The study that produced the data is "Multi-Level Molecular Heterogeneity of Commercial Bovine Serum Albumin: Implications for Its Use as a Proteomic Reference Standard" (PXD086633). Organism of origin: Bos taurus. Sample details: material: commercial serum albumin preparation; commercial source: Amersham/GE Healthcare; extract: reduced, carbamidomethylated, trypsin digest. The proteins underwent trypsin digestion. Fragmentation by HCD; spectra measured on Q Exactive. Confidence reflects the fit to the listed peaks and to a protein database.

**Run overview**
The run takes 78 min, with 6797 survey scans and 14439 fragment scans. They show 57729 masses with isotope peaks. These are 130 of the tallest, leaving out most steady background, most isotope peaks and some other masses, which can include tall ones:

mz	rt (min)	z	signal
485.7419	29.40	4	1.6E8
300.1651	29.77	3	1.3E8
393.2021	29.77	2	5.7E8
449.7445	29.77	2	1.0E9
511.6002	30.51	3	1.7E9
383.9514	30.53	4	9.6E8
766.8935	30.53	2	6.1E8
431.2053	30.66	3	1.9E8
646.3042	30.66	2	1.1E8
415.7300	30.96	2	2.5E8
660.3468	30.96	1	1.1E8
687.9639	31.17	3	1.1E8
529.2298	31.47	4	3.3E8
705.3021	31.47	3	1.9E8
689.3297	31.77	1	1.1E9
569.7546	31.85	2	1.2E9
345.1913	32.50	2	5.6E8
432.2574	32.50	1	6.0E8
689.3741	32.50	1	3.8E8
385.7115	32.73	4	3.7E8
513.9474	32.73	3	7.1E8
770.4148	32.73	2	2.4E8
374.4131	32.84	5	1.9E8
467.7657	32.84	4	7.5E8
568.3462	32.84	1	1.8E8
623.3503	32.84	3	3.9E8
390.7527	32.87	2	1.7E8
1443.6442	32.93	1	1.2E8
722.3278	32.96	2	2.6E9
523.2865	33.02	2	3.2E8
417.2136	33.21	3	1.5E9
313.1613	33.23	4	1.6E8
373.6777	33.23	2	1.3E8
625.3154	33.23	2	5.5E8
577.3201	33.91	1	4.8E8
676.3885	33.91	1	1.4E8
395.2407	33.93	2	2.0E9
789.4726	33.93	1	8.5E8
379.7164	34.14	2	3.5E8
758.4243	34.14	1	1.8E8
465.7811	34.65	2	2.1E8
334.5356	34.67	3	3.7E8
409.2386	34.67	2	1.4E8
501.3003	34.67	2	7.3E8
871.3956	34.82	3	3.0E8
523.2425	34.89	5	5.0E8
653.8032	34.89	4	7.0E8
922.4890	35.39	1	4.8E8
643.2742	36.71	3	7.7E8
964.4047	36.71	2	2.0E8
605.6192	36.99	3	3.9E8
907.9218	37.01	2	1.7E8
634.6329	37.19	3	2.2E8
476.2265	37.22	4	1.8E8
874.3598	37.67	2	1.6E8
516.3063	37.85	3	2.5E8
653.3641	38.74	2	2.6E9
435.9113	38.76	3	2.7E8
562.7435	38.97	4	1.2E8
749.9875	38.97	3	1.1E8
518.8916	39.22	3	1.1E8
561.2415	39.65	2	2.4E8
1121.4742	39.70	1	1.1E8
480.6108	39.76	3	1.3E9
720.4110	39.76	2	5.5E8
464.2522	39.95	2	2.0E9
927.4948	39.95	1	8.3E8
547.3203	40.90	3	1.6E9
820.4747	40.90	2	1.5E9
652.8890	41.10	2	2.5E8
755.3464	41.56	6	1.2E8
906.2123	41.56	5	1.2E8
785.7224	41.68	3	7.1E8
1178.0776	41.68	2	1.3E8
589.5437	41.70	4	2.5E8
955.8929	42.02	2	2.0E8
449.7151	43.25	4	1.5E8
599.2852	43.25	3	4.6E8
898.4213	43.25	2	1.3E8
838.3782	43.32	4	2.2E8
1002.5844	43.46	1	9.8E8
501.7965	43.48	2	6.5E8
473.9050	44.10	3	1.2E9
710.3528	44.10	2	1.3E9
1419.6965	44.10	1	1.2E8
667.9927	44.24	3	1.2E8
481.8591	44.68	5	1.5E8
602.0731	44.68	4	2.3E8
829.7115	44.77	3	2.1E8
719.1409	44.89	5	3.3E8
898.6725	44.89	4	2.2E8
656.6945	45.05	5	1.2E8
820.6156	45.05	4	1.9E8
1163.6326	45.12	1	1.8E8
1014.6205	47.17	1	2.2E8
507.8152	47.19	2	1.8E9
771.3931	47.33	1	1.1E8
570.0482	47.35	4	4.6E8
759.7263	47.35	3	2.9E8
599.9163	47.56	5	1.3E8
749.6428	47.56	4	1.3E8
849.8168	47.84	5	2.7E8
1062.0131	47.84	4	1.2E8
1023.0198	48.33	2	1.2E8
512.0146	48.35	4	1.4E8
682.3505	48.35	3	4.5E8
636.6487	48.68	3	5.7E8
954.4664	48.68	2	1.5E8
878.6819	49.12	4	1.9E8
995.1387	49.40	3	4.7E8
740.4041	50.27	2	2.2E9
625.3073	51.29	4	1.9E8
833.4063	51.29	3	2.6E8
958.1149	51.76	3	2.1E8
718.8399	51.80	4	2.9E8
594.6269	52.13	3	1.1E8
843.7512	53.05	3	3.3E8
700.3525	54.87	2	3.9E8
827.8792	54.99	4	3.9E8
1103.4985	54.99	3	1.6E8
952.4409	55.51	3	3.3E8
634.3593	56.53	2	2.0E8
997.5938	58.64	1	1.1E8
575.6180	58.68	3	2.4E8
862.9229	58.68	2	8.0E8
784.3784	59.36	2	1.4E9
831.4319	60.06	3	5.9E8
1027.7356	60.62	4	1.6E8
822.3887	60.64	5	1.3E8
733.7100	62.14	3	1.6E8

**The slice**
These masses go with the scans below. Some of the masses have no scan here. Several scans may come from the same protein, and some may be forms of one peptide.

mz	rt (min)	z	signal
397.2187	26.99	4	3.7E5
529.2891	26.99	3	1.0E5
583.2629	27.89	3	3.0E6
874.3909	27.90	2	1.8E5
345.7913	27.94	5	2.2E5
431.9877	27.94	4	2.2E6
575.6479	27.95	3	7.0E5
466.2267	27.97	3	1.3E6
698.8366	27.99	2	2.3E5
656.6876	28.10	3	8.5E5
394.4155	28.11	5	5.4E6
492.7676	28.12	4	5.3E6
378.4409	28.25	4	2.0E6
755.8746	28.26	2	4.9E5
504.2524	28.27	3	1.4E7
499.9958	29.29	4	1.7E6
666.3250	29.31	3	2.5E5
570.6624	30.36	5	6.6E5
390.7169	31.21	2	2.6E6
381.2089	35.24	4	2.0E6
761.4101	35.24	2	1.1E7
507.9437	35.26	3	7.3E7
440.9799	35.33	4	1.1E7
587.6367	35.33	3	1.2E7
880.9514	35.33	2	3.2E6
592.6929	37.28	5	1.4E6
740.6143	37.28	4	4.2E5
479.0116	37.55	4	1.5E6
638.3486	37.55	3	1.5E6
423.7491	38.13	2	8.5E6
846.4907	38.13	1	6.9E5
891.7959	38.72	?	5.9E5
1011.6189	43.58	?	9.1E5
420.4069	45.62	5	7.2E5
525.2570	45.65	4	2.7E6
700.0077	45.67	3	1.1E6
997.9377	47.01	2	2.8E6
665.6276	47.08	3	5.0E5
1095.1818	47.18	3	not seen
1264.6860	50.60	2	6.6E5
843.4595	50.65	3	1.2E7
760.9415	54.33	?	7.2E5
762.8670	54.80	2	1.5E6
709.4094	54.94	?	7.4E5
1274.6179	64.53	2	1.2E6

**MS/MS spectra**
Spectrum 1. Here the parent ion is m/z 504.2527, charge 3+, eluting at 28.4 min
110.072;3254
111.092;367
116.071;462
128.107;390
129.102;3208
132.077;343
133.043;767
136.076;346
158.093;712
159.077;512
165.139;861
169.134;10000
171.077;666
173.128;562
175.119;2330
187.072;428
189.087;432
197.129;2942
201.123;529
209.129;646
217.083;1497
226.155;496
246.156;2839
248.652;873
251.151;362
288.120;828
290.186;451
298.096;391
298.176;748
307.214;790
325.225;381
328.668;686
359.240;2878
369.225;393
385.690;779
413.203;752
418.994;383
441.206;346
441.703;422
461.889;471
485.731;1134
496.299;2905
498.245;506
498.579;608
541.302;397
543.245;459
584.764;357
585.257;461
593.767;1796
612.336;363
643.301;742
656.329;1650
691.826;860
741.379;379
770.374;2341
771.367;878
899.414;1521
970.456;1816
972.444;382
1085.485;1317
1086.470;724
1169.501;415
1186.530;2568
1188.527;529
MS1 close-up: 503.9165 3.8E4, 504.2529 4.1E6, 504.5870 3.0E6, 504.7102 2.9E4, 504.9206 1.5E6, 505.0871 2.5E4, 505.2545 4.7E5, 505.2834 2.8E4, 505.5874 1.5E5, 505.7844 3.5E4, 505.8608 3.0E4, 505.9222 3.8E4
First choice: KPVTDAENC[+57.0215]HLAR
Certainty: confident, 99%
Interpreted peaks:
110.072 → immonium H
133.043 → immonium C(cam)
158.093 → y1-NH3
159.077 → int. DA-CO
169.134 → int. PV-CO
173.128 → int. VT-CO
175.119 → y1
187.072 → int. DA
189.087 → int. TD-CO
197.129 → int. PV
201.123 → int. VT
209.129 → b2-NH3
217.083 → int. TD
226.155 → b2
246.156 → y2
248.652 → y4++
251.151 → int. HL
288.120 → int. TDA
298.096 → int. C[+57.0215]H
298.176 → int. PVT
307.214 → b3-H2O
325.225 → b3
328.668 → y5++
359.240 → y3
385.690 → y6++
413.203 → int. PVTD
441.206 → y7-H2O++
441.703 → y7-NH3++
485.731 → y8++
496.299 → y4
498.245 → precursor-H2O+++
498.579 → precursor-NH3+++
541.302 → b5
543.245 → y9++
584.764 → y10-H2O++
585.257 → y10-NH3++
593.767 → y10++
612.336 → b6
643.301 → y11++
656.329 → y5
691.826 → y12++
741.379 → b7
770.374 → y6
899.414 → y7
970.456 → y8
1085.485 → y9
1169.501 → y10-NH3
1186.530 → y10

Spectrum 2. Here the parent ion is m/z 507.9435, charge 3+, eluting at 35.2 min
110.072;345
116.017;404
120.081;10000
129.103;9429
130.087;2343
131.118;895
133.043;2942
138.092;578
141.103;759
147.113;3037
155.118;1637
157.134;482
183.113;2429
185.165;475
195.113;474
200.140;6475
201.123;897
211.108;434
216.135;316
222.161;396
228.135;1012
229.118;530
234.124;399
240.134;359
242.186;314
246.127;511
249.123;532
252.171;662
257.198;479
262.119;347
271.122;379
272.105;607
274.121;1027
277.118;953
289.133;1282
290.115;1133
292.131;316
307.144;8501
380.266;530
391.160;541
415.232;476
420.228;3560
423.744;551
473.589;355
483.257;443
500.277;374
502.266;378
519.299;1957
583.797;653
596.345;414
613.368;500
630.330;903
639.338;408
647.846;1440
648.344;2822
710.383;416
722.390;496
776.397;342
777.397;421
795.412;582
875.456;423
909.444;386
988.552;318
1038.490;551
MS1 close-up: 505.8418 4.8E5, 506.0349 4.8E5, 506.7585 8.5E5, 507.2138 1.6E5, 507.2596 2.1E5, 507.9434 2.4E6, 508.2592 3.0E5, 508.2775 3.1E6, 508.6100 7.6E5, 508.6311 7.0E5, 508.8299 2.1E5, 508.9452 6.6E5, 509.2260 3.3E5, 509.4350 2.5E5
First choice: NLKKENFEVLC[+57.0215]K
Certainty: confident, 99%
Interpreted peaks:
120.081 → immonium F
129.103 → y1-H2O
130.087 → y1-NH3
133.043 → immonium C(cam)
147.113 → y1
200.140 → a2
201.123 → int. EV-CO
211.108 → b2-NH3
228.135 → b2
229.118 → int. EV
234.124 → int. NF-CO
242.186 → int. LK
246.127 → int. LC[+57.0215]-CO
249.123 → int. FE-CO
257.198 → int. KK
262.119 → int. NF
274.121 → int. LC[+57.0215]
277.118 → int. FE
289.133 → y2-H2O
290.115 → y2-NH3
307.144 → y2
391.160 → int. ENF
420.228 → y3
502.266 → b8++
519.299 → y4
583.797 → y9++
596.345 → b5-NH3
613.368 → b5
630.330 → y5-H2O
639.338 → y10-NH3++
647.846 → y10++
648.344 → y5
710.383 → b6-NH3
777.397 → y6-H2O
795.412 → y6
909.444 → y7
1038.490 → y8

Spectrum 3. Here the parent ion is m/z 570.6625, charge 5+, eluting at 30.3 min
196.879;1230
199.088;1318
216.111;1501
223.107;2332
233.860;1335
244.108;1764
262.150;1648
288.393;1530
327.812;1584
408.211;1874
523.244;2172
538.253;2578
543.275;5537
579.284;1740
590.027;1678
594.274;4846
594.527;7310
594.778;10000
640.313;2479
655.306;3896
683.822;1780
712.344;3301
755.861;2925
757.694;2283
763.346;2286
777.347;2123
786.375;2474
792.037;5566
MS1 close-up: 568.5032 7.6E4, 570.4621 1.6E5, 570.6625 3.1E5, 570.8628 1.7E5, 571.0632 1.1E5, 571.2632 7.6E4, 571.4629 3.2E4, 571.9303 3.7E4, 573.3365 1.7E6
First choice: SGSGWSSSRGPYESGSGHSSGLGHRESR with an M+1 precursor
Certainty: fairly confident, 90%
Interpreted peaks:
262.150 → y2
408.211 → y11+++
543.275 → y10++
640.313 → y12++
683.822 → y13++
712.344 → y14++
755.861 → y15++
792.037 → y23+++

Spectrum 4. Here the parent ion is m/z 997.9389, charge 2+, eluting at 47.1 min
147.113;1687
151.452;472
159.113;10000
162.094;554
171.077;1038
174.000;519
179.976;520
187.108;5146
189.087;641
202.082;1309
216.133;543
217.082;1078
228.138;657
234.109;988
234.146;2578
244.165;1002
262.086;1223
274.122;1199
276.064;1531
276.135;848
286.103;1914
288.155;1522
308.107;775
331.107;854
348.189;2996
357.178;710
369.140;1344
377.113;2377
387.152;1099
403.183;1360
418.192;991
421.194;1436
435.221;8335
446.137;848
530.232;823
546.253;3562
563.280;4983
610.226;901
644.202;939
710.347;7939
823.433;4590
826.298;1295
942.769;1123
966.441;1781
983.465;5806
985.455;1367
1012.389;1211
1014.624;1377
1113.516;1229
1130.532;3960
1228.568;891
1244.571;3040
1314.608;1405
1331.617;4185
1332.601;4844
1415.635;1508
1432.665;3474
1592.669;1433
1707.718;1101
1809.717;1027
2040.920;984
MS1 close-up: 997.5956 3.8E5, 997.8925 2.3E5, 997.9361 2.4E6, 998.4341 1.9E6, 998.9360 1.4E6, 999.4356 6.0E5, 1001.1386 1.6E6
First choice: SVTDC[+57.0215]TSNFC[+57.0215]LFQSNSK
Certainty: confident, 99%
Interpreted peaks:
147.113 → y1
159.113 → a2
171.077 → int. TS-H2O
187.108 → b2
189.087 → int. TS
202.082 → int. SN
216.133 → y2-H2O
217.082 → int. TD
234.146 → y2
262.086 → int. C[+57.0215]T
274.122 → int. C[+57.0215]L
276.064 → int. DC[+57.0215]
276.135 → int. FQ
288.155 → b3
308.107 → int. FC[+57.0215]
348.189 → y3
377.113 → int. TDC[+57.0215]
403.183 → b4
418.192 → y4-NH3
421.194 → int. FC[+57.0215]L
435.221 → y4
546.253 → y5-NH3
563.280 → y5
710.347 → y6
823.433 → y7
966.441 → y8-NH3
983.465 → y8
1113.516 → y9-NH3
1130.532 → y9
1244.571 → y10
1331.617 → y11
1415.635 → y12-NH3
1432.665 → y12
1592.669 → y13
1707.718 → y14

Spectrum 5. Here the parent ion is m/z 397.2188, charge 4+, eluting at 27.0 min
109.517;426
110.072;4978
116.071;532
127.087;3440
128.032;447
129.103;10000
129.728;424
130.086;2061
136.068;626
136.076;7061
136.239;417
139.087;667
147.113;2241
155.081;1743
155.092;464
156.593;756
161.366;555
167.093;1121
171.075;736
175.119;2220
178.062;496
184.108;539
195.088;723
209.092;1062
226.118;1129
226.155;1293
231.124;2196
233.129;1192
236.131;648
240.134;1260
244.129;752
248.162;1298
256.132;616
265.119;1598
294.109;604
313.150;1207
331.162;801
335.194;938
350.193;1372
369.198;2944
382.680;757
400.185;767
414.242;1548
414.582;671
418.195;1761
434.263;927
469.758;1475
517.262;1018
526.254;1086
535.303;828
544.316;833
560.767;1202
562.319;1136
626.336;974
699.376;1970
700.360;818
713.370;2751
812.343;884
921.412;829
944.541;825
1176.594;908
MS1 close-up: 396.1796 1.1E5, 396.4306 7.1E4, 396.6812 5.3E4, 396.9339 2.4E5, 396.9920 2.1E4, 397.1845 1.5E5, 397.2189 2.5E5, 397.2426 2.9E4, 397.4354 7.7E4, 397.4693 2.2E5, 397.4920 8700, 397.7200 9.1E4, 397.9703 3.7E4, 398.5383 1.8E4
First choice: DKSSVLEKHQVSTK
Certainty: confident, 99%
Interpreted peaks:
110.072 → immonium H
116.071 → y2-NH3++
129.103 → y1-H2O
130.086 → y1-NH3
147.113 → y1
226.118 → b2-H2O
244.129 → b2
248.162 → y2
313.150 → b3-H2O
331.162 → b3
335.194 → y3
350.193 → y6++
400.185 → b4-H2O
414.242 → y7++
418.195 → b4
434.263 → y4
469.758 → y8-H2O++
517.262 → b5
535.303 → y9++
544.316 → y5-H2O
562.319 → y5
626.336 → b11++
699.376 → y6

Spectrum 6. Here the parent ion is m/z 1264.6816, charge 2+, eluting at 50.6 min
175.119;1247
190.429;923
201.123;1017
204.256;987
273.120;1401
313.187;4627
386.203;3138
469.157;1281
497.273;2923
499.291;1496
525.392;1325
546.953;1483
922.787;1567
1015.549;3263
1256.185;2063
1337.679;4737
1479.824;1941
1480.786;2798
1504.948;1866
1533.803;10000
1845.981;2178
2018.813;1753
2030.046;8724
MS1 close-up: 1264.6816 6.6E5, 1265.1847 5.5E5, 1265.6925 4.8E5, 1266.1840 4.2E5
First choice: LSGQLPSPSKPVPFTEVLYNAQR
Certainty: fairly confident, 90%
Interpreted peaks:
175.119 → y1
201.123 → b2
273.120 → int. SGQ
313.187 → int. PSK
386.203 → b4
497.273 → int. PSPSK
499.291 → b5
1015.549 → y18++
1337.679 → y11
1533.803 → y13
1845.981 → y16
2030.046 → y18

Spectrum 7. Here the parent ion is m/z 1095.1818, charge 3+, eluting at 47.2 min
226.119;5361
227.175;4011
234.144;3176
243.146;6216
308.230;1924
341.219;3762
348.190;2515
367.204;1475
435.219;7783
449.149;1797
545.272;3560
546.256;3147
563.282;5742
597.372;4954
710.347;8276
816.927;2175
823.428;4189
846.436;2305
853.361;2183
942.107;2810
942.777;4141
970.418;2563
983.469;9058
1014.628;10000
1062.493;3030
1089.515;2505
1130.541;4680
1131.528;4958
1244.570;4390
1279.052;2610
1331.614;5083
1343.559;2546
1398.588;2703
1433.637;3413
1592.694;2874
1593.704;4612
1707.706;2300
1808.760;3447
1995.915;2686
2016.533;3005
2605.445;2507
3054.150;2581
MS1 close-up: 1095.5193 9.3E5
First choice: ILNKQQDDFGKSVTDC[+57.0215]TSNFC[+57.0215]LFQSNSK with an M+2 precursor
Certainty: leaning, 75%
Lower-ranked matches: ILNKQQ[+0.9840]DDFGKSVTDC[+57.0215]TSNFC[+57.0215]LFQSNSK with an M+1 precursor, doubtful, 25%
Interpreted peaks for the leading candidate:
227.175 → b2
234.144 → y2
243.146 → int. NK
341.219 → b3
348.190 → y3
435.219 → y4
545.272 → y5-H2O
546.256 → y5-NH3
563.282 → y5
597.372 → b5
710.347 → y6
823.428 → y7
983.469 → y8
1130.541 → y9
1244.570 → y10
1279.052 → y22++
1331.614 → y11
1398.588 → y24-NH3++
1592.694 → y13
1593.704 → y13 isotope
1707.706 → y14
1808.760 → y15

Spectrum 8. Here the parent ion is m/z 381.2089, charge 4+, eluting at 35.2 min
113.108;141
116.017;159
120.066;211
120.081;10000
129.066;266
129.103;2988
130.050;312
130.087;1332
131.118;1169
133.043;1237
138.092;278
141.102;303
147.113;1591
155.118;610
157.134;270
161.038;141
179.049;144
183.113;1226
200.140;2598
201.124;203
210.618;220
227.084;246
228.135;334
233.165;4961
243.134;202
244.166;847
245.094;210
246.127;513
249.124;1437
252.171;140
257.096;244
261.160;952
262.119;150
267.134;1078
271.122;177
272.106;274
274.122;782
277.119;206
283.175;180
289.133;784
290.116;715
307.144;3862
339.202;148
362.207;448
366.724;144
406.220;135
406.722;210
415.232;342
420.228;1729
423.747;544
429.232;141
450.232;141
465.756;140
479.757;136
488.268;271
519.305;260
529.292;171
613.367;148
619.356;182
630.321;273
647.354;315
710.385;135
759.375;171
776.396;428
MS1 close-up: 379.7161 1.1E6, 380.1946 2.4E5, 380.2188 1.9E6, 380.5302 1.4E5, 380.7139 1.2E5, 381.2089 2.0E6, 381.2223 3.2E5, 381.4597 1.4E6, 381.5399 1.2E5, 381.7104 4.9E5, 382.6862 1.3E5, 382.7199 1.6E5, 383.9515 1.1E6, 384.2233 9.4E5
The same neutral mass as scan 2, in a different charge state and at about the same time. The peaks in common include that scan's b2, b5, y1, y2 and y3.
First choice: NLKKENFEVLC[+57.0215]K
Certainty: confident, 99%
Interpreted peaks:
120.081 → immonium F
129.103 → y1-H2O
130.087 → y1-NH3
133.043 → immonium C(cam)
147.113 → y1
200.140 → a2
210.618 → y3++
228.135 → b2
246.127 → int. LC[+57.0215]-CO
249.124 → int. FE-CO
262.119 → int. NF
274.122 → int. LC[+57.0215]
277.119 → int. FE
289.133 → y2-H2O
290.116 → y2-NH3
307.144 → y2
339.202 → b3-NH3
420.228 → y3
429.232 → b7-NH3++
613.367 → b5
710.385 → b6-NH3

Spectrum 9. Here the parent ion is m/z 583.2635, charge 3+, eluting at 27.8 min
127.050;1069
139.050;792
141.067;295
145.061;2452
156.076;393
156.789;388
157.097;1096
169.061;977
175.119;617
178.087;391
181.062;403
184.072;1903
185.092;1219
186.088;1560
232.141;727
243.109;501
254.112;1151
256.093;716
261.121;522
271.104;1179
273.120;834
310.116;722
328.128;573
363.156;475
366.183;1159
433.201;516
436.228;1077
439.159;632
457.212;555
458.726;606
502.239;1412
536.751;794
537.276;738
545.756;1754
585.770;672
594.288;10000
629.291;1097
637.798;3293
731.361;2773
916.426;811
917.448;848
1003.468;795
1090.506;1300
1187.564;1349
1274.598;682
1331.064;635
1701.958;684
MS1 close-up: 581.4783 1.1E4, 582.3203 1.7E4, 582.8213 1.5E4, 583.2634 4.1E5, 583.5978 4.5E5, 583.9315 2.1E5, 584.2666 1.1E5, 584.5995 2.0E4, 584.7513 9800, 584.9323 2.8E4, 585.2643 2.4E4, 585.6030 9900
First choice: GSGSGQSPSSGQHGTGFGR
Certainty: confident, 99%
Interpreted peaks:
127.050 → b2-H2O
145.061 → b2
157.097 → int. SP-CO
175.119 → y1
184.072 → b3-H2O
185.092 → int. SP
186.088 → int. GQ
232.141 → y2
271.104 → b4-H2O
273.120 → int. SGQ
328.128 → b5-H2O
366.183 → y7++
436.228 → y4
458.726 → y9++
502.239 → y10++
536.751 → y11-H2O++
537.276 → y5
545.756 → y11++
585.770 → y12-NH3++
629.291 → y13-NH3++
637.798 → y13++
731.361 → y7
916.426 → y9
1003.468 → y10
1090.506 → y11
1187.564 → y12
1274.598 → y13

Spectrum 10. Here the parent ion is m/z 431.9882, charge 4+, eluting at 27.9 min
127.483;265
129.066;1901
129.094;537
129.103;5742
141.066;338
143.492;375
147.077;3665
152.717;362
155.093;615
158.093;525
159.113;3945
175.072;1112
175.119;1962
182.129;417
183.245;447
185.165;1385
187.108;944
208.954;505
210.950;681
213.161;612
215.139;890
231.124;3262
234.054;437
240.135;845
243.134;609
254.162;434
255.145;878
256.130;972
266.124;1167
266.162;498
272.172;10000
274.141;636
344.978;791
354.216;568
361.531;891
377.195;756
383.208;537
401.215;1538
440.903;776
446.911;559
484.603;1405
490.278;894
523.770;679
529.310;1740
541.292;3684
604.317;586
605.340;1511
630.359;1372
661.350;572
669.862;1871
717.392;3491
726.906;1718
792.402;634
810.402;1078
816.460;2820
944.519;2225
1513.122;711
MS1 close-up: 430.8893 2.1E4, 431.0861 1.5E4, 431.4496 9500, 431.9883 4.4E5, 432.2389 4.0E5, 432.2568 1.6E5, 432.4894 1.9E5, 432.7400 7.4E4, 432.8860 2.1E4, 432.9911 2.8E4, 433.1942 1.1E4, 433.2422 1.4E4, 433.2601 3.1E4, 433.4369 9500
First choice: SSVLEKHQVSTKEPR
Certainty: confident, 99%
Interpreted peaks:
147.077 → a2
158.093 → y1-NH3
159.113 → int. SV-CO
175.072 → b2
175.119 → y1
185.165 → int. VL-CO
187.108 → int. SV
213.161 → int. VL
215.139 → int. LE-CO
243.134 → int. LE
254.162 → y2-H2O
255.145 → y2-NH3
256.130 → b3-H2O
266.124 → int. HQ
266.162 → int. KH
272.172 → y2
274.141 → b3
383.208 → y3-H2O
401.215 → y3
446.911 → y11+++
484.603 → y12+++
529.310 → y4
541.292 → y9++
605.340 → y10++
630.359 → y5
661.350 → y11-NH3++
669.862 → y11++
717.392 → y6
816.460 → y7
944.519 → y8

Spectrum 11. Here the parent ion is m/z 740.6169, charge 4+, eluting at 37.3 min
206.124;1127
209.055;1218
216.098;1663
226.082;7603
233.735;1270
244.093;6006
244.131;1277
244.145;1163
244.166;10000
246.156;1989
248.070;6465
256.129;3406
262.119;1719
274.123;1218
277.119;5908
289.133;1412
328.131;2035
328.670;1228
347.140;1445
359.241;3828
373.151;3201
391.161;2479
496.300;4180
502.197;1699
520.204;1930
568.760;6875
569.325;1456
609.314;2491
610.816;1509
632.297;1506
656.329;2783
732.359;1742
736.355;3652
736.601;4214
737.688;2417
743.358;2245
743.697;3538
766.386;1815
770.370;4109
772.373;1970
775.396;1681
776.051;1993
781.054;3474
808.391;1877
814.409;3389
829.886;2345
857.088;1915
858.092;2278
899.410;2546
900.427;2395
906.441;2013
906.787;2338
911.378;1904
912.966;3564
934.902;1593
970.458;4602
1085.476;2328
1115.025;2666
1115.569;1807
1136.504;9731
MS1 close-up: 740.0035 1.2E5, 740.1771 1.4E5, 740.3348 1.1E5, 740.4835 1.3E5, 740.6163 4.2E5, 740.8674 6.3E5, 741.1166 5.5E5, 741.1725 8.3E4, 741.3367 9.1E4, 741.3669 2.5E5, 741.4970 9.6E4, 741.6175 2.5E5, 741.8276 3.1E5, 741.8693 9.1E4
Against scan 1, this peptide measures about 1448.70 Da heavier. Recurring here: scan 1's y3, y4, y5, y5++, y6, y7, y8 and y9.
First choice: ENFEVLC[+57.0215]KDGTRKPVTDAENC[+57.0215]HLAR
Certainty: confident, 99%
Interpreted peaks:
216.098 → a2
226.082 → b2-H2O
244.093 → b2
246.156 → y2
328.670 → y5++
359.241 → y3
373.151 → b3-H2O
391.161 → b3
496.300 → y4
502.197 → b4-H2O
520.204 → b4
656.329 → y5
732.359 → b6
736.355 → precursor-NH3++++
736.601 → precursor-NH3++++ isotope
743.358 → y19+++
743.697 → y19+++ isotope
770.370 → y6
781.054 → y20+++
857.088 → y22+++
899.410 → y7
912.966 → y16++
970.458 → y8
1085.476 → y9

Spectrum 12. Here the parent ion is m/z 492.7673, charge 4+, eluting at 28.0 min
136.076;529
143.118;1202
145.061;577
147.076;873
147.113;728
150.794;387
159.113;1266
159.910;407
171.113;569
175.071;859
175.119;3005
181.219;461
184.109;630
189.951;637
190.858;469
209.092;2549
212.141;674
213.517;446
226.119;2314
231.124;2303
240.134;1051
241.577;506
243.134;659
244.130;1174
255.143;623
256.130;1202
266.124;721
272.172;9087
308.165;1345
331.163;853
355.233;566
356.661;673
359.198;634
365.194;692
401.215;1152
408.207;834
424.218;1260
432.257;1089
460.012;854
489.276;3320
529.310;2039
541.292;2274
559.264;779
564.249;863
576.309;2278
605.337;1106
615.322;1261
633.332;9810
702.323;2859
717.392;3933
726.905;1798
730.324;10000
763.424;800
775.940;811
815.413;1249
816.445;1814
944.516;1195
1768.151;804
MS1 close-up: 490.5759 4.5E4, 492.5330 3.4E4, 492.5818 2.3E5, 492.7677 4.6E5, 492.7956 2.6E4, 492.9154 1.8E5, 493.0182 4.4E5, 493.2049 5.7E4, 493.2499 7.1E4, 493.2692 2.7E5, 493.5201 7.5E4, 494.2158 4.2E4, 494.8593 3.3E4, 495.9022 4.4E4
Compared with scan 10, the neutral mass is about 243.12 Da heavier. Recurring here: that scan's y1, y2, y3, y4, y6, y8, y9++ and y10++.
First choice: DKSSVLEKHQVSTKEPR
Certainty: confident, 99%
Interpreted peaks:
175.119 → y1
226.119 → b2-H2O
244.130 → b2
255.143 → y2-NH3
272.172 → y2
331.163 → b3
359.198 → y6++
365.194 → int. HQV
401.215 → y3
529.310 → y4
541.292 → y9++
605.337 → y10++
717.392 → y6
775.940 → y13++
944.516 → y8

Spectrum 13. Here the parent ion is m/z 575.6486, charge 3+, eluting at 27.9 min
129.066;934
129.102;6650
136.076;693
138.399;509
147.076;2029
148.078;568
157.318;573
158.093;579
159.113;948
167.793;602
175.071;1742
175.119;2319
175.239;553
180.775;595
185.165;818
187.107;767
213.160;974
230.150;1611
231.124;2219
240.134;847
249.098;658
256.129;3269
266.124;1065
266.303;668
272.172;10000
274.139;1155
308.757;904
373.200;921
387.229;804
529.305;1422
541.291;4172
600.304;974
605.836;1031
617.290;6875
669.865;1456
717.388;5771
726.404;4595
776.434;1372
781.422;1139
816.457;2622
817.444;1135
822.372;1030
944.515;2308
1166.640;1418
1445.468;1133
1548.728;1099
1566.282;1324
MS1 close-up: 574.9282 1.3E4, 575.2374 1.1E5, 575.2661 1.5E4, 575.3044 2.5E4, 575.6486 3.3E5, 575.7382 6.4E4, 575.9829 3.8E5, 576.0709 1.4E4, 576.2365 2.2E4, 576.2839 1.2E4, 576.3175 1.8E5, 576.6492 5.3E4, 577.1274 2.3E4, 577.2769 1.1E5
Same neutral mass as scan 10, at another charge and at about the same time. Recurring here: that scan's y1, y2, y4, y6, y7, y8, y9++ and y11++.
First choice: SSVLEKHQVSTKEPR
Certainty: confident, 99%
Interpreted peaks:
147.076 → a2
148.078 → a2 isotope
158.093 → y1-NH3
159.113 → int. SV-CO
175.071 → b2
175.119 → y1
185.165 → int. VL-CO
187.107 → int. SV
213.160 → int. VL
230.150 → int. TK
256.129 → b3-H2O
266.124 → int. HQ
272.172 → y2
274.139 → b3
387.229 → b4
529.305 → y4
541.291 → y9++
669.865 → y11++
717.388 → y6
726.404 → y12++
781.422 → b7
816.457 → y7
944.515 → y8

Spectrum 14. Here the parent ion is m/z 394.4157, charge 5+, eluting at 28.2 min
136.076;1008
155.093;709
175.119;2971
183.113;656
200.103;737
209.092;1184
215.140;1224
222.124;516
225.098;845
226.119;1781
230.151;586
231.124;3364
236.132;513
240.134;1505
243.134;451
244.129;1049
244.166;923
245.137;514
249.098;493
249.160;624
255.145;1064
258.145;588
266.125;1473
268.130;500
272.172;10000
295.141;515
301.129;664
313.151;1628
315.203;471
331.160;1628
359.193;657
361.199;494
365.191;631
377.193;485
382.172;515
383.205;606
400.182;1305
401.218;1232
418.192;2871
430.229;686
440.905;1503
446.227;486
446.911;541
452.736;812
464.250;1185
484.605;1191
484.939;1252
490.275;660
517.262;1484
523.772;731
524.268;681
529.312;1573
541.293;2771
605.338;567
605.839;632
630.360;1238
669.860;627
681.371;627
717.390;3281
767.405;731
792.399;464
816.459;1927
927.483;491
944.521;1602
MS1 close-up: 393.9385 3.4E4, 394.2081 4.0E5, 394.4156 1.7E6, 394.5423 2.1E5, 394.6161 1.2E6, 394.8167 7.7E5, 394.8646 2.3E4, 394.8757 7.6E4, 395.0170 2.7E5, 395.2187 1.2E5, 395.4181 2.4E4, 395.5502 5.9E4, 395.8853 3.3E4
Same neutral mass as scan 12, in a different charge state and at about the same time. The peaks in common include scan 12's y2, y3, y4, y6, y6++, y8, y9++ and y10++.
First choice: DKSSVLEKHQVSTKEPR
Certainty: confident, 99%
Interpreted peaks:
175.119 → y1
215.140 → int. LE-CO
226.119 → b2-H2O
230.151 → int. TK
240.134 → int. EK-H2O
243.134 → int. LE
244.129 → b2
255.145 → y2-NH3
258.145 → int. EK
266.125 → int. HQ
272.172 → y2
313.151 → b3-H2O
331.160 → b3
359.193 → y6++
361.199 → y9+++
365.191 → int. HQV
383.205 → y3-H2O
400.182 → b4-H2O
401.218 → y3
418.192 → b4
446.227 → int. STKE
446.911 → b12+++
464.250 → y8-NH3++
484.605 → y12+++
484.939 → y12+++ isotope
517.262 → b5
529.312 → y4
541.293 → y9++
605.338 → y10++
605.839 → y10++ isotope
630.360 → y5
669.860 → b12++
717.390 → y6
816.459 → y7
927.483 → y8-NH3
944.521 → y8

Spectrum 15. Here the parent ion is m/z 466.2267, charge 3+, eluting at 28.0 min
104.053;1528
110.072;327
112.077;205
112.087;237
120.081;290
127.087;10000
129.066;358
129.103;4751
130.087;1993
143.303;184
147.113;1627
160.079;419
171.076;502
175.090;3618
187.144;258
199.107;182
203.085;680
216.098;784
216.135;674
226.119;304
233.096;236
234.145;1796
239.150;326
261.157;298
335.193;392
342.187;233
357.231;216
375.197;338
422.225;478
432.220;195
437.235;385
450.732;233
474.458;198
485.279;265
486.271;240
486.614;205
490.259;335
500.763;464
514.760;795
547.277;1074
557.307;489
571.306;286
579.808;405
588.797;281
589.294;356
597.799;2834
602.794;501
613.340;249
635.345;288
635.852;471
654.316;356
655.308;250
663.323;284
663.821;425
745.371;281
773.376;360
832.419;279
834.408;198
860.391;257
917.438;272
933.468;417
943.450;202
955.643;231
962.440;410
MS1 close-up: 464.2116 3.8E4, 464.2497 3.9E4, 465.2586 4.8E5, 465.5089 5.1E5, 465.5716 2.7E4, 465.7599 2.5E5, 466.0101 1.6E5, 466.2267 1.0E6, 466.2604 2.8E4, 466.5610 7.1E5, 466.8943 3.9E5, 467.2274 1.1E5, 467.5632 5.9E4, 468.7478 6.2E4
First choice: AMTNLRQC[+57.0215]STSK
Certainty: confident, 99%
Interpreted peaks:
104.053 → immonium M
112.087 → immonium R-NH3
129.103 → y1-H2O
130.087 → y1-NH3
147.113 → y1
175.090 → a2
203.085 → b2
216.135 → y2-H2O
234.145 → y2
335.193 → y3
422.225 → y4
490.259 → y8++
547.277 → y9++
588.797 → y10-H2O++
589.294 → y10-H2O++ isotope
597.799 → y10++
654.316 → y11-H2O++
663.323 → y11++
663.821 → y11++ isotope

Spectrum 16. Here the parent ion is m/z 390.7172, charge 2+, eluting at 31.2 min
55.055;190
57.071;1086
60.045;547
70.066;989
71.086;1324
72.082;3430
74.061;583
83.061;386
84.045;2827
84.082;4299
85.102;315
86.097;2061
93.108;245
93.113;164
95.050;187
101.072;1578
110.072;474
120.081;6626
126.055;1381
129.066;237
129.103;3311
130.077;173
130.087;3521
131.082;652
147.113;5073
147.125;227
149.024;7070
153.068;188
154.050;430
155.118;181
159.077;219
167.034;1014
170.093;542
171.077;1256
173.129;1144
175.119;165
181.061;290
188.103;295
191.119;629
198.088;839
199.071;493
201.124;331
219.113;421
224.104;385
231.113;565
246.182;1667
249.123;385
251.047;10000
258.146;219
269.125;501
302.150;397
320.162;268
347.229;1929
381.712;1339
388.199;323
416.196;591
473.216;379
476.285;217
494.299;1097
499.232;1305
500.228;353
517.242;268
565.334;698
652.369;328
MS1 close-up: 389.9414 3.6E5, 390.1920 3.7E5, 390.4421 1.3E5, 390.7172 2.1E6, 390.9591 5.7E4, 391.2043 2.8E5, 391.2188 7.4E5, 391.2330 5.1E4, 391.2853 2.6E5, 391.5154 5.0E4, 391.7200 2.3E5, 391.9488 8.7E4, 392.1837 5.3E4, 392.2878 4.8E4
First choice: QSAFTVK
Certainty: confident, 99%
Interpreted peaks:
60.045 → immonium S
72.082 → immonium V
74.061 → immonium T
84.045 → immonium Q-NH3
84.082 → immonium K-NH3
101.072 → a1
120.081 → immonium F
129.103 → y1-H2O
130.087 → y1-NH3
147.113 → y1
188.103 → a2
198.088 → b2-H2O
199.071 → b2-NH3
246.182 → y2
269.125 → b3-H2O
302.150 → int. AFT-H2O
320.162 → int. AFT
347.229 → y3
381.712 → precursor-H2O++
416.196 → b4-H2O
476.285 → y4-H2O
494.299 → y4
517.242 → b5-H2O
565.334 → y5
652.369 → y6

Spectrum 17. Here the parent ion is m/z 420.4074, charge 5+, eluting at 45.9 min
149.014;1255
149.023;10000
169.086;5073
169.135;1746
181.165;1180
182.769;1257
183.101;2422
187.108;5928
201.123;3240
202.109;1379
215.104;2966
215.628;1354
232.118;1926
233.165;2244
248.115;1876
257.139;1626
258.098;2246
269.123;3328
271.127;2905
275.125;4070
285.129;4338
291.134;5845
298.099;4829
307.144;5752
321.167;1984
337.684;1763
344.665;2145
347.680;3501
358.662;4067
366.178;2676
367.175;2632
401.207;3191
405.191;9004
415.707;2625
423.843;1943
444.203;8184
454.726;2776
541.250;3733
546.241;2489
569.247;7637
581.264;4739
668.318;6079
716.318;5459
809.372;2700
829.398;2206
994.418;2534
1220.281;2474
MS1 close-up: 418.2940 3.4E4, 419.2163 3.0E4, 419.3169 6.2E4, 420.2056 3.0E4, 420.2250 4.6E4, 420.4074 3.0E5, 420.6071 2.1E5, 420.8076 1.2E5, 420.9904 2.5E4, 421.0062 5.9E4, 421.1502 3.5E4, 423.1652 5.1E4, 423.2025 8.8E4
First choice: VPGNYHFLFDVDLHHC[+57.0215]K
Certainty: fairly confident, 90%
Interpreted peaks:
169.135 → a2
232.118 → y5+++
269.123 → int. PGN
291.134 → y4++
307.144 → y2
347.680 → y5++
366.178 → int. DLH
405.191 → y6++
444.203 → y3
454.726 → y7++
569.247 → int. PGNYH
581.264 → y4
668.318 → b6
716.318 → int. PGNYHF
809.372 → y6

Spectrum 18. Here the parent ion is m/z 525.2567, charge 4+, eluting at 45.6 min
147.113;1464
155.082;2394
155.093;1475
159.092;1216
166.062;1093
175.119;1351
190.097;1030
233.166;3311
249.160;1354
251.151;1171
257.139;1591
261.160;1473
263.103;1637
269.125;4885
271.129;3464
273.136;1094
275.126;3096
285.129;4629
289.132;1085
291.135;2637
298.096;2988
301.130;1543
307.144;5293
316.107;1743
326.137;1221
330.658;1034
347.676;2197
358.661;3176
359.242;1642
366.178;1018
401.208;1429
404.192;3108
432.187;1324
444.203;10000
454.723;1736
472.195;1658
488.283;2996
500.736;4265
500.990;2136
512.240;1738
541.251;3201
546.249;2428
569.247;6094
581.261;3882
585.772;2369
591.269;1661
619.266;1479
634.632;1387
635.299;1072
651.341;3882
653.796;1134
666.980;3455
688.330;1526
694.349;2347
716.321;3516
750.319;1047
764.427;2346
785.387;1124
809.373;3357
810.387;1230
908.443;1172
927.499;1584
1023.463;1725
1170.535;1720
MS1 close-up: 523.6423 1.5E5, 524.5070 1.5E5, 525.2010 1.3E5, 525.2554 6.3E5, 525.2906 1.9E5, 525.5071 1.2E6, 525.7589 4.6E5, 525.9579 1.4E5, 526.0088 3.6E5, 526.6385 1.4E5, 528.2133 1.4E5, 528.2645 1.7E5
Same neutral mass as scan 17, at another charge and at about the same time. Shared peaks include scan 17's y2, y3, y4, y4++, y5++, y6 and y7++.
First choice: VPGNYHFLFDVDLHHC[+57.0215]K
Certainty: confident, 99%
Interpreted peaks:
147.113 → y1
269.125 → int. PGN
289.132 → y2-H2O
291.135 → y4++
307.144 → y2
347.676 → y5++
366.178 → int. DLH
432.187 → int. PGNY
444.203 → y3
454.723 → y7++
472.195 → int. GNYH
512.240 → y8++
569.247 → int. PGNYH
581.261 → y4
585.772 → y9++
634.632 → y15+++
666.980 → y16+++
694.349 → y5
809.373 → y6
908.443 → y7
1023.463 → y8
1170.535 → y9

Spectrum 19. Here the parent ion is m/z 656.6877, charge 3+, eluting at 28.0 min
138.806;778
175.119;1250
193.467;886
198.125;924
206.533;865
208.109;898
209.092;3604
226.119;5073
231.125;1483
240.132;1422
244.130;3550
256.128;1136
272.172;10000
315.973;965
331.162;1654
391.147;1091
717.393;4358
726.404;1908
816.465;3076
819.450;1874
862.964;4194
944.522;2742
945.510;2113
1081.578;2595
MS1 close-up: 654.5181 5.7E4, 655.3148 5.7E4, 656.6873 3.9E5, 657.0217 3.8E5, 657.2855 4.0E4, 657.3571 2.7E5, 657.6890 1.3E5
Same neutral mass as scan 14, at another charge and at about the same time. The peaks in common include scan 14's b2, b3, y1, y2, y6, y7 and y8.
First choice: DKSSVLEKHQVSTKEPR
Certainty: confident, 99%
Interpreted peaks:
175.119 → y1
226.119 → b2-H2O
244.130 → b2
272.172 → y2
331.162 → b3
717.393 → y6
726.404 → y12++
816.465 → y7
819.450 → y14++
862.964 → y15++
944.522 → y8
1081.578 → y9

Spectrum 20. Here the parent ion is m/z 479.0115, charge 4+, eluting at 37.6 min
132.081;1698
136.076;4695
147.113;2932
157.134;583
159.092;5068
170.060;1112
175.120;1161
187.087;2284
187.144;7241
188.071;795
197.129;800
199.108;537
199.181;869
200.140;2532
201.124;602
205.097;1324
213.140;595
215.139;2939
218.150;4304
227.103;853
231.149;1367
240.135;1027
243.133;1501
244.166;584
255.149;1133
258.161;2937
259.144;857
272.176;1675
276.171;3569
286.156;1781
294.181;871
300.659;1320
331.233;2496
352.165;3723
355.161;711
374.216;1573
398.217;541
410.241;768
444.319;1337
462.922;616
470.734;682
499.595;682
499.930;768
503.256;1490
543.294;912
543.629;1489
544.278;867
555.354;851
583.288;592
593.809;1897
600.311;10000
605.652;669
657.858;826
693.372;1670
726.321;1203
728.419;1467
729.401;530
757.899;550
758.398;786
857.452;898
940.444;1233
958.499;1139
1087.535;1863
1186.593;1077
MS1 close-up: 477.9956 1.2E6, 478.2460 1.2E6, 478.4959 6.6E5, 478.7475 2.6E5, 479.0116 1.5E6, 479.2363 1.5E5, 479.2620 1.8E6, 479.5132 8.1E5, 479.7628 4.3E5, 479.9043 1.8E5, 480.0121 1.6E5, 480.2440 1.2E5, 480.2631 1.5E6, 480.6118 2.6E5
First choice: VWLEAKVETEKPEQAR
Certainty: confident, 99%
Interpreted peaks:
159.092 → immonium W
175.120 → y1
258.161 → a2
286.156 → b2
300.659 → y5++
355.161 → int. PEQ
374.216 → y3
503.256 → y4
543.294 → y14+++
543.629 → y14+++ isotope
544.278 → y9++
583.288 → y5-NH3
593.809 → y10++
600.311 → y5
657.858 → y11++
693.372 → y12++
728.419 → y6
757.899 → y13++
758.398 → y13++ isotope
857.452 → y7
958.499 → y8
1087.535 → y9
1186.593 → y10

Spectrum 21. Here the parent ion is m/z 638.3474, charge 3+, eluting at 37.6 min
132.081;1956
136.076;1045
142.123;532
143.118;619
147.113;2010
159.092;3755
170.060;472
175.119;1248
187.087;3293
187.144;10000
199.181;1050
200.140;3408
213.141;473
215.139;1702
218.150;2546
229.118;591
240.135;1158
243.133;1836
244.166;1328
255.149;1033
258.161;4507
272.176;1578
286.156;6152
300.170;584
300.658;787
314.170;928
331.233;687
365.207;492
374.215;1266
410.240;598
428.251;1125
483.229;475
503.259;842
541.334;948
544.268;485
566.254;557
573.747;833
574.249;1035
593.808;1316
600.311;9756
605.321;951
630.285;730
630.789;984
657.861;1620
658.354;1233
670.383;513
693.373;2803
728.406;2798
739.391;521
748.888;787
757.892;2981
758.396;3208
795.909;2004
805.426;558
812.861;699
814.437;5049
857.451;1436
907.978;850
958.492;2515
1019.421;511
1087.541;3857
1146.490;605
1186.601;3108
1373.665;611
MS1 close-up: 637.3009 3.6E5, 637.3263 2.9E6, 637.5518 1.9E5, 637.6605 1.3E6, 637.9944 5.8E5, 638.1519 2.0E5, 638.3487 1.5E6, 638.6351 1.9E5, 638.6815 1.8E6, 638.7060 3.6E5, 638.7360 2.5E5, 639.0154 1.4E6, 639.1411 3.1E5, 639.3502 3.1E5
Same neutral mass as scan 20, in a different charge state and at about the same time. Recurring here: that scan's y8, y9, y9++, y10, y10++, y11++, y12++ and y13++.
First choice: VWLEAKVETEKPEQAR
Certainty: confident, 99%
Interpreted peaks:
159.092 → immonium W
175.119 → y1
200.140 → int. AK
215.139 → int. LE-CO
229.118 → int. VE
243.133 → int. LE
258.161 → a2
272.176 → int. WL-CO
286.156 → b2
300.170 → int. WL
300.658 → y5++
314.170 → int. LEA
374.215 → y3
428.251 → int. EAKV
503.259 → y4
544.268 → y9++
593.808 → y10++
600.311 → y5
605.321 → y15+++
657.861 → y11++
693.373 → y12++
728.406 → y6
748.888 → y13-H2O++
757.892 → y13++
758.396 → y13++ isotope
805.426 → y14-H2O++
814.437 → y14++
857.451 → y7
958.492 → y8
1087.541 → y9
1186.601 → y10

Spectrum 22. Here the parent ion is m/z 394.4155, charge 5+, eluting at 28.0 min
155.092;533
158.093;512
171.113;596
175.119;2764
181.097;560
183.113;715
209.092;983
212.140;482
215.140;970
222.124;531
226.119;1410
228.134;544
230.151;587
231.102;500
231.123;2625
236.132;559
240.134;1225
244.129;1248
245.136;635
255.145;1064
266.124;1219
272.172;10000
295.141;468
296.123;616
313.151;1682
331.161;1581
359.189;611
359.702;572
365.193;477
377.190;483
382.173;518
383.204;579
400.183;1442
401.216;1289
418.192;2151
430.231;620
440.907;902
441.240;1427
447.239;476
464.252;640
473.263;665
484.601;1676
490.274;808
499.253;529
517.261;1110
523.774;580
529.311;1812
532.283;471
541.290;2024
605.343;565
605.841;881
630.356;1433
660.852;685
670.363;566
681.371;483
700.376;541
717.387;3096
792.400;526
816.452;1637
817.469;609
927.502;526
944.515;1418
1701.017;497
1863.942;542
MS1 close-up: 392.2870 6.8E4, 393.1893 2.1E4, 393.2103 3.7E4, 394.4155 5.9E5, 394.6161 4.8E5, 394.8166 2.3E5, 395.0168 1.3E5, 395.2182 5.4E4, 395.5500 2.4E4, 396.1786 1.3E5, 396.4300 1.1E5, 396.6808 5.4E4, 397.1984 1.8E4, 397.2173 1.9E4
Same neutral mass as scan 19, in a different charge state and at about the same time. Recurring here: scan 19's b2, b3, y1, y2, y6, y7 and y8.
First choice: DKSSVLEKHQVSTKEPR
Certainty: confident, 99%
Interpreted peaks:
158.093 → y1-NH3
175.119 → y1
212.140 → int. TK-H2O
226.119 → b2-H2O
228.134 → int. QV
230.151 → int. TK
244.129 → b2
255.145 → y2-NH3
266.124 → int. HQ
272.172 → y2
313.151 → b3-H2O
331.161 → b3
365.193 → int. HQV
383.204 → y3-H2O
400.183 → b4-H2O
401.216 → y3
418.192 → b4
464.252 → y8-NH3++
484.601 → y12+++
499.253 → b5-H2O
517.261 → b5
529.311 → y4
532.283 → y9-H2O++
541.290 → y9++
605.343 → y10++
660.852 → b12-H2O++
717.387 → y6
816.452 → y7
944.515 → y8

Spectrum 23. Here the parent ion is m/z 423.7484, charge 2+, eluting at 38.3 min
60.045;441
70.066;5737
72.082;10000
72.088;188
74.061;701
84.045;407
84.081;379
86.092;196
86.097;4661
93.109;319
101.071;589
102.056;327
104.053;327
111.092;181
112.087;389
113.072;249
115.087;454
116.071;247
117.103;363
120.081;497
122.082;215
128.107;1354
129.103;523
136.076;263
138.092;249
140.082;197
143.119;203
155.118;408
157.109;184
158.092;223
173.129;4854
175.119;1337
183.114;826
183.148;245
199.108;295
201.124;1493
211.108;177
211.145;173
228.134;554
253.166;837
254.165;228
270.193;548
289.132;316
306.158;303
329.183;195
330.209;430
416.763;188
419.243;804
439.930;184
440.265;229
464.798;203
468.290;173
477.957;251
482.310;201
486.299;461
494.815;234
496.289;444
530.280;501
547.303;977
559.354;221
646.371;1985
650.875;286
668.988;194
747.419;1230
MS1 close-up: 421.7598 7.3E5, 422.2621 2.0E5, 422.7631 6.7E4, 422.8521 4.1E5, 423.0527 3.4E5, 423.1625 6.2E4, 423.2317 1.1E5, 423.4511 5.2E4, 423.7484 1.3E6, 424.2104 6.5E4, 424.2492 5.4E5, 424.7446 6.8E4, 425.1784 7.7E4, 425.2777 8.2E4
First choice: VTVQLMR
Certainty: confident, 99%
Interpreted peaks:
72.082 → immonium V
74.061 → immonium T
84.045 → immonium Q-NH3
86.097 → immonium L/I
101.071 → immonium Q
104.053 → immonium M
112.087 → immonium R-NH3
157.109 → y1-H2O
158.092 → y1-NH3
173.129 → a2
175.119 → y1
183.114 → b2-H2O
201.124 → b2
228.134 → int. VQ
289.132 → y2-NH3
306.158 → y2
329.183 → int. TVQ
419.243 → y3
530.280 → y4-NH3
547.303 → y4
646.371 → y5
747.419 → y6

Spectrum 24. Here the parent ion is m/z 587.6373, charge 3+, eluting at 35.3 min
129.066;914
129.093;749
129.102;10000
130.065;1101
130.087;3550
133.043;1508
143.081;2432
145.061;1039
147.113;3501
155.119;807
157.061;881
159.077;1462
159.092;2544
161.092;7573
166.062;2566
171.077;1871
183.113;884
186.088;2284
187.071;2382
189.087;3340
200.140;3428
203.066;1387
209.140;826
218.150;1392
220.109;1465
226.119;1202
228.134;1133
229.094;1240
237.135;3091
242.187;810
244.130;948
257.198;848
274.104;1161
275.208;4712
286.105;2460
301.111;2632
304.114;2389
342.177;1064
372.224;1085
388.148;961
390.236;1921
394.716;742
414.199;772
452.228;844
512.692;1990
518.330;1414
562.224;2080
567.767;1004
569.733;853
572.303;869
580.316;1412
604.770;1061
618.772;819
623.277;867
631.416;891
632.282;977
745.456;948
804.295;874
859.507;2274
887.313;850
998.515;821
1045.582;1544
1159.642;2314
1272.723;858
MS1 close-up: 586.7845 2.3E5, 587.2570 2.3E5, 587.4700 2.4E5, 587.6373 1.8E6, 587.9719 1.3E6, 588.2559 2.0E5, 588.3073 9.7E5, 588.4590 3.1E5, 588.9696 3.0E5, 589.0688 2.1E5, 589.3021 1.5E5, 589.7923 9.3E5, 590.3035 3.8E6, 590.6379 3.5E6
First choice: TSDANINWNNLKDKK
Certainty: confident, 99%
Interpreted peaks:
129.102 → y1-H2O
130.087 → y1-NH3
147.113 → y1
159.077 → int. DA-CO
159.092 → immonium W
161.092 → a2
171.077 → b2-H2O
186.088 → int. AN
187.071 → int. DA
189.087 → b2
200.140 → int. NI-CO
203.066 → int. SD
228.134 → int. NI
229.094 → int. NN
242.187 → int. LK
244.130 → int. KD
257.198 → y2-H2O
274.104 → int. SDA
275.208 → y2
286.105 → b3-H2O
304.114 → b3
342.177 → int. NIN
372.224 → y3-H2O
388.148 → int. SDAN
390.236 → y3
414.199 → int. DANI
518.330 → y4
580.316 → y9++
631.416 → y5
745.456 → y6
859.507 → y7
1045.582 → y8

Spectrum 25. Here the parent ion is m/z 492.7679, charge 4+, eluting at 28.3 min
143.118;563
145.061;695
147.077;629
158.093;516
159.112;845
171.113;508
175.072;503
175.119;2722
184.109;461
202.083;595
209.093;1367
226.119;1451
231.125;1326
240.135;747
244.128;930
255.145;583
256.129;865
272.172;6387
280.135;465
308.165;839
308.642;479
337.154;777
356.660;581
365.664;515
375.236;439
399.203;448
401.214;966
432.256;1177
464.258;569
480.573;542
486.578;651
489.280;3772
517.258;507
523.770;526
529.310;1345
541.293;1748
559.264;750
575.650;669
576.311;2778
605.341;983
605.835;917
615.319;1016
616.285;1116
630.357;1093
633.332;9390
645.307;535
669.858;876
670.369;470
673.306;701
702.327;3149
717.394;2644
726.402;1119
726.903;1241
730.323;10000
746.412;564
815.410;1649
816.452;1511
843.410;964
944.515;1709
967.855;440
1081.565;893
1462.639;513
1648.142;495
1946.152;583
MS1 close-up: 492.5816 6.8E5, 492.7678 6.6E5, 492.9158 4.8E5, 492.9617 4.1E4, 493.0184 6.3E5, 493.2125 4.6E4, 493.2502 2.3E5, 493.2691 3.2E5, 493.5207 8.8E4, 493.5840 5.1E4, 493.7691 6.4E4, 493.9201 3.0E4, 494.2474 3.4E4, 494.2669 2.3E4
The same neutral mass as scan 14, at another charge and at about the same time. The peaks in common include that scan's y2, y3, y4, y6, y7, y8, y9++ and y10++.
First choice: DKSSVLEKHQVSTKEPR
Certainty: confident, 99%
Interpreted peaks:
158.093 → y1-NH3
175.119 → y1
226.119 → b2-H2O
244.128 → b2
255.145 → y2-NH3
272.172 → y2
401.214 → y3
517.258 → b5
529.310 → y4
541.293 → y9++
575.650 → y15+++
605.341 → y10++
630.357 → b6
669.858 → b12++
717.394 → y6
726.402 → y12++
726.903 → y12++ isotope
816.452 → y7
944.515 → y8
1081.565 → y9

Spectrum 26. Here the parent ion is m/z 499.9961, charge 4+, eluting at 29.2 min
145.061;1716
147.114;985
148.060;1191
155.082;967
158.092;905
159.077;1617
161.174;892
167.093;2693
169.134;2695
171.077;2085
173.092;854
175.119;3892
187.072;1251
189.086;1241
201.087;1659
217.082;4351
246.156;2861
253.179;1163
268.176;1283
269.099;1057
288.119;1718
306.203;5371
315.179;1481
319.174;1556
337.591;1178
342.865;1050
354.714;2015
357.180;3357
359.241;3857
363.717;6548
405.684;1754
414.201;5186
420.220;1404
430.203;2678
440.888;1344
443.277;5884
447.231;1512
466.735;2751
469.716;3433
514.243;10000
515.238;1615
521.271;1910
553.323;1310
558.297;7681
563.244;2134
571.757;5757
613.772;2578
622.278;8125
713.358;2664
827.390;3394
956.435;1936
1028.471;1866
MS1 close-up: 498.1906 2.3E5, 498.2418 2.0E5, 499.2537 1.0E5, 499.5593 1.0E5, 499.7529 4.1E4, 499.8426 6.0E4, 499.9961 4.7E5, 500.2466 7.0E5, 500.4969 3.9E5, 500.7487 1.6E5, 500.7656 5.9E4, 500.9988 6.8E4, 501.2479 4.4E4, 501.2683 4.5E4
Compared with scan 1, the neutral mass is about 486.22 Da heavier. Recurring here: that scan's y1, y2 and y3.
First choice: DGTRKPVTDAENC[+57.0215]H[+57.0215]LAR
Certainty: fairly confident, 90%
Interpreted peaks:
145.061 → a2
158.092 → y1-NH3
159.077 → int. GT
173.092 → int. AE-CO
175.119 → y1
187.072 → int. DA
189.086 → int. TD-CO
201.087 → int. AE
217.082 → int. TD
246.156 → y2
288.119 → int. TDA
315.179 → int. GTR
319.174 → b6-H2O++
357.180 → y5++
359.241 → y3
405.684 → y6-NH3++
414.201 → y6++
430.203 → b4
469.716 → y7-H2O++
514.243 → y8++
521.271 → b10++
553.323 → y4
558.297 → b5
563.244 → y9-NH3++
571.757 → y9++
613.772 → y10-NH3++
622.278 → y10++
713.358 → y5
827.390 → y6
956.435 → y7

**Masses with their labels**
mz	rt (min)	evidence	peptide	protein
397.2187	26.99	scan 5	DKSSVLEKHQVSTK	Protein HP-20 homolog (Q2KIT0)
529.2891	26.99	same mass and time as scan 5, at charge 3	DKSSVLEKHQVSTK	Protein HP-20 homolog (Q2KIT0)
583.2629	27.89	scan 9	GSGSGQSPSSGQHGTGFGR	HRNR of Homo sapiens, a contaminant
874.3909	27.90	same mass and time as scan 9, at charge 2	GSGSGQSPSSGQHGTGFGR	HRNR of Homo sapiens, a contaminant
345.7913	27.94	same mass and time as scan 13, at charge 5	SSVLEKHQVSTKEPR	Protein HP-20 homolog (Q2KIT0)
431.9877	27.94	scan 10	SSVLEKHQVSTKEPR	Protein HP-20 homolog (Q2KIT0)
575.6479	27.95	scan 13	SSVLEKHQVSTKEPR	Protein HP-20 homolog (Q2KIT0)
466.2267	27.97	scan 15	AMTNLRQC[+57.0215]STSK	TF
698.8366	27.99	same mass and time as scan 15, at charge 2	AMTNLRQC[+57.0215]STSK	TF
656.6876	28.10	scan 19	DKSSVLEKHQVSTKEPR	Protein HP-20 homolog (Q2KIT0)
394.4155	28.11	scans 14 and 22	DKSSVLEKHQVSTKEPR	Protein HP-20 homolog (Q2KIT0)
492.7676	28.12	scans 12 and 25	DKSSVLEKHQVSTKEPR	Protein HP-20 homolog (Q2KIT0)
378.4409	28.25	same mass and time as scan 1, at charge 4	KPVTDAENC[+57.0215]HLAR	TF
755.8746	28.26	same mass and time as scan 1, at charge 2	KPVTDAENC[+57.0215]HLAR	TF
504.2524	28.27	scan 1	KPVTDAENC[+57.0215]HLAR	TF
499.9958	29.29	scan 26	DGTRKPVTDAENC[+57.0215]H[+57.0215]LAR	TF
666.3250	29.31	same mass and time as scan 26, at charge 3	DGTRKPVTDAENC[+57.0215]H[+57.0215]LAR	TF
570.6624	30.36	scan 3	SGSGWSSSRGPYESGSGHSSGLGHRESR with an M+1 precursor	HRNR of Homo sapiens, a contaminant
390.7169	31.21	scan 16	QSAFTVK	Protein HP-20 homolog (Q2KIT0)
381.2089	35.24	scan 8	NLKKENFEVLC[+57.0215]K	TF
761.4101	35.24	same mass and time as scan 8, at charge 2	NLKKENFEVLC[+57.0215]K	TF
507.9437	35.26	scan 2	NLKKENFEVLC[+57.0215]K	TF
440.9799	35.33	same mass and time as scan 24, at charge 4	TSDANINWNNLKDKK	TF
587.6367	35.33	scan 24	TSDANINWNNLKDKK	TF
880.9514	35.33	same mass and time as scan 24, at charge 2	TSDANINWNNLKDKK	TF
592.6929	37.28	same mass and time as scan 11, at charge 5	ENFEVLC[+57.0215]KDGTRKPVTDAENC[+57.0215]HLAR	TF
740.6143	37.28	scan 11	ENFEVLC[+57.0215]KDGTRKPVTDAENC[+57.0215]HLAR	TF
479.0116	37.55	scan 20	VWLEAKVETEKPEQAR	Protein HP-20 homolog (Q2KIT0)
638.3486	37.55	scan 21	VWLEAKVETEKPEQAR	Protein HP-20 homolog (Q2KIT0)
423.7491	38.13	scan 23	VTVQLMR	Protein HP-20 homolog (Q2KIT0)
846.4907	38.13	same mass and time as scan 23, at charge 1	VTVQLMR	Protein HP-20 homolog (Q2KIT0)
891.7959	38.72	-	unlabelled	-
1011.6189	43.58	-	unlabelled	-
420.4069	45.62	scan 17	VPGNYHFLFDVDLHHC[+57.0215]K	Protein HP-20 homolog (Q2KIT0)
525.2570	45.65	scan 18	VPGNYHFLFDVDLHHC[+57.0215]K	Protein HP-20 homolog (Q2KIT0)
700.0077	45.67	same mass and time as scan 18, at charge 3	VPGNYHFLFDVDLHHC[+57.0215]K	Protein HP-20 homolog (Q2KIT0)
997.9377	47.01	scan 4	SVTDC[+57.0215]TSNFC[+57.0215]LFQSNSK	TF
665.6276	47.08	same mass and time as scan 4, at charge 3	SVTDC[+57.0215]TSNFC[+57.0215]LFQSNSK	TF
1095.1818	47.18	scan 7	ILNKQQDDFGKSVTDC[+57.0215]TSNFC[+57.0215]LFQSNSK with an M+2 precursor (uncertain)	TF
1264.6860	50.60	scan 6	LSGQLPSPSKPVPFTEVLYNAQR	Protein HP-20 homolog (Q2KIT0)
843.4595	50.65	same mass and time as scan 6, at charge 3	LSGQLPSPSKPVPFTEVLYNAQR	Protein HP-20 homolog (Q2KIT0)
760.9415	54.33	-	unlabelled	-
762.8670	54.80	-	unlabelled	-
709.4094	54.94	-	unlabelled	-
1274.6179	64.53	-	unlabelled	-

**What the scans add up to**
- Scans 1, 2, 4, 7, 8, 11, 15, 24 and 26: 8 peptides of Serotransferrin (TF, Q29443). These scans cover residues 457-471, 579-607, 626-653 and 683-694 of its 704 residues.
- Scans 3 and 9: 2 peptides of Hornerin (HRNR, Q86YZ3, Homo sapiens), a common contaminant. These scans cover residues 430-448 and 1029-1056 of its 2850 residues.
- Scans 5, 6, 10, 12, 13, 14, 16, 17, 18, 19, 20, 21, 22, 23 and 25: 8 peptides of Protein HP-20 homolog (Q2KIT0). These scans cover residues 68-97, 110-150 and 166-181 of its 191 residues.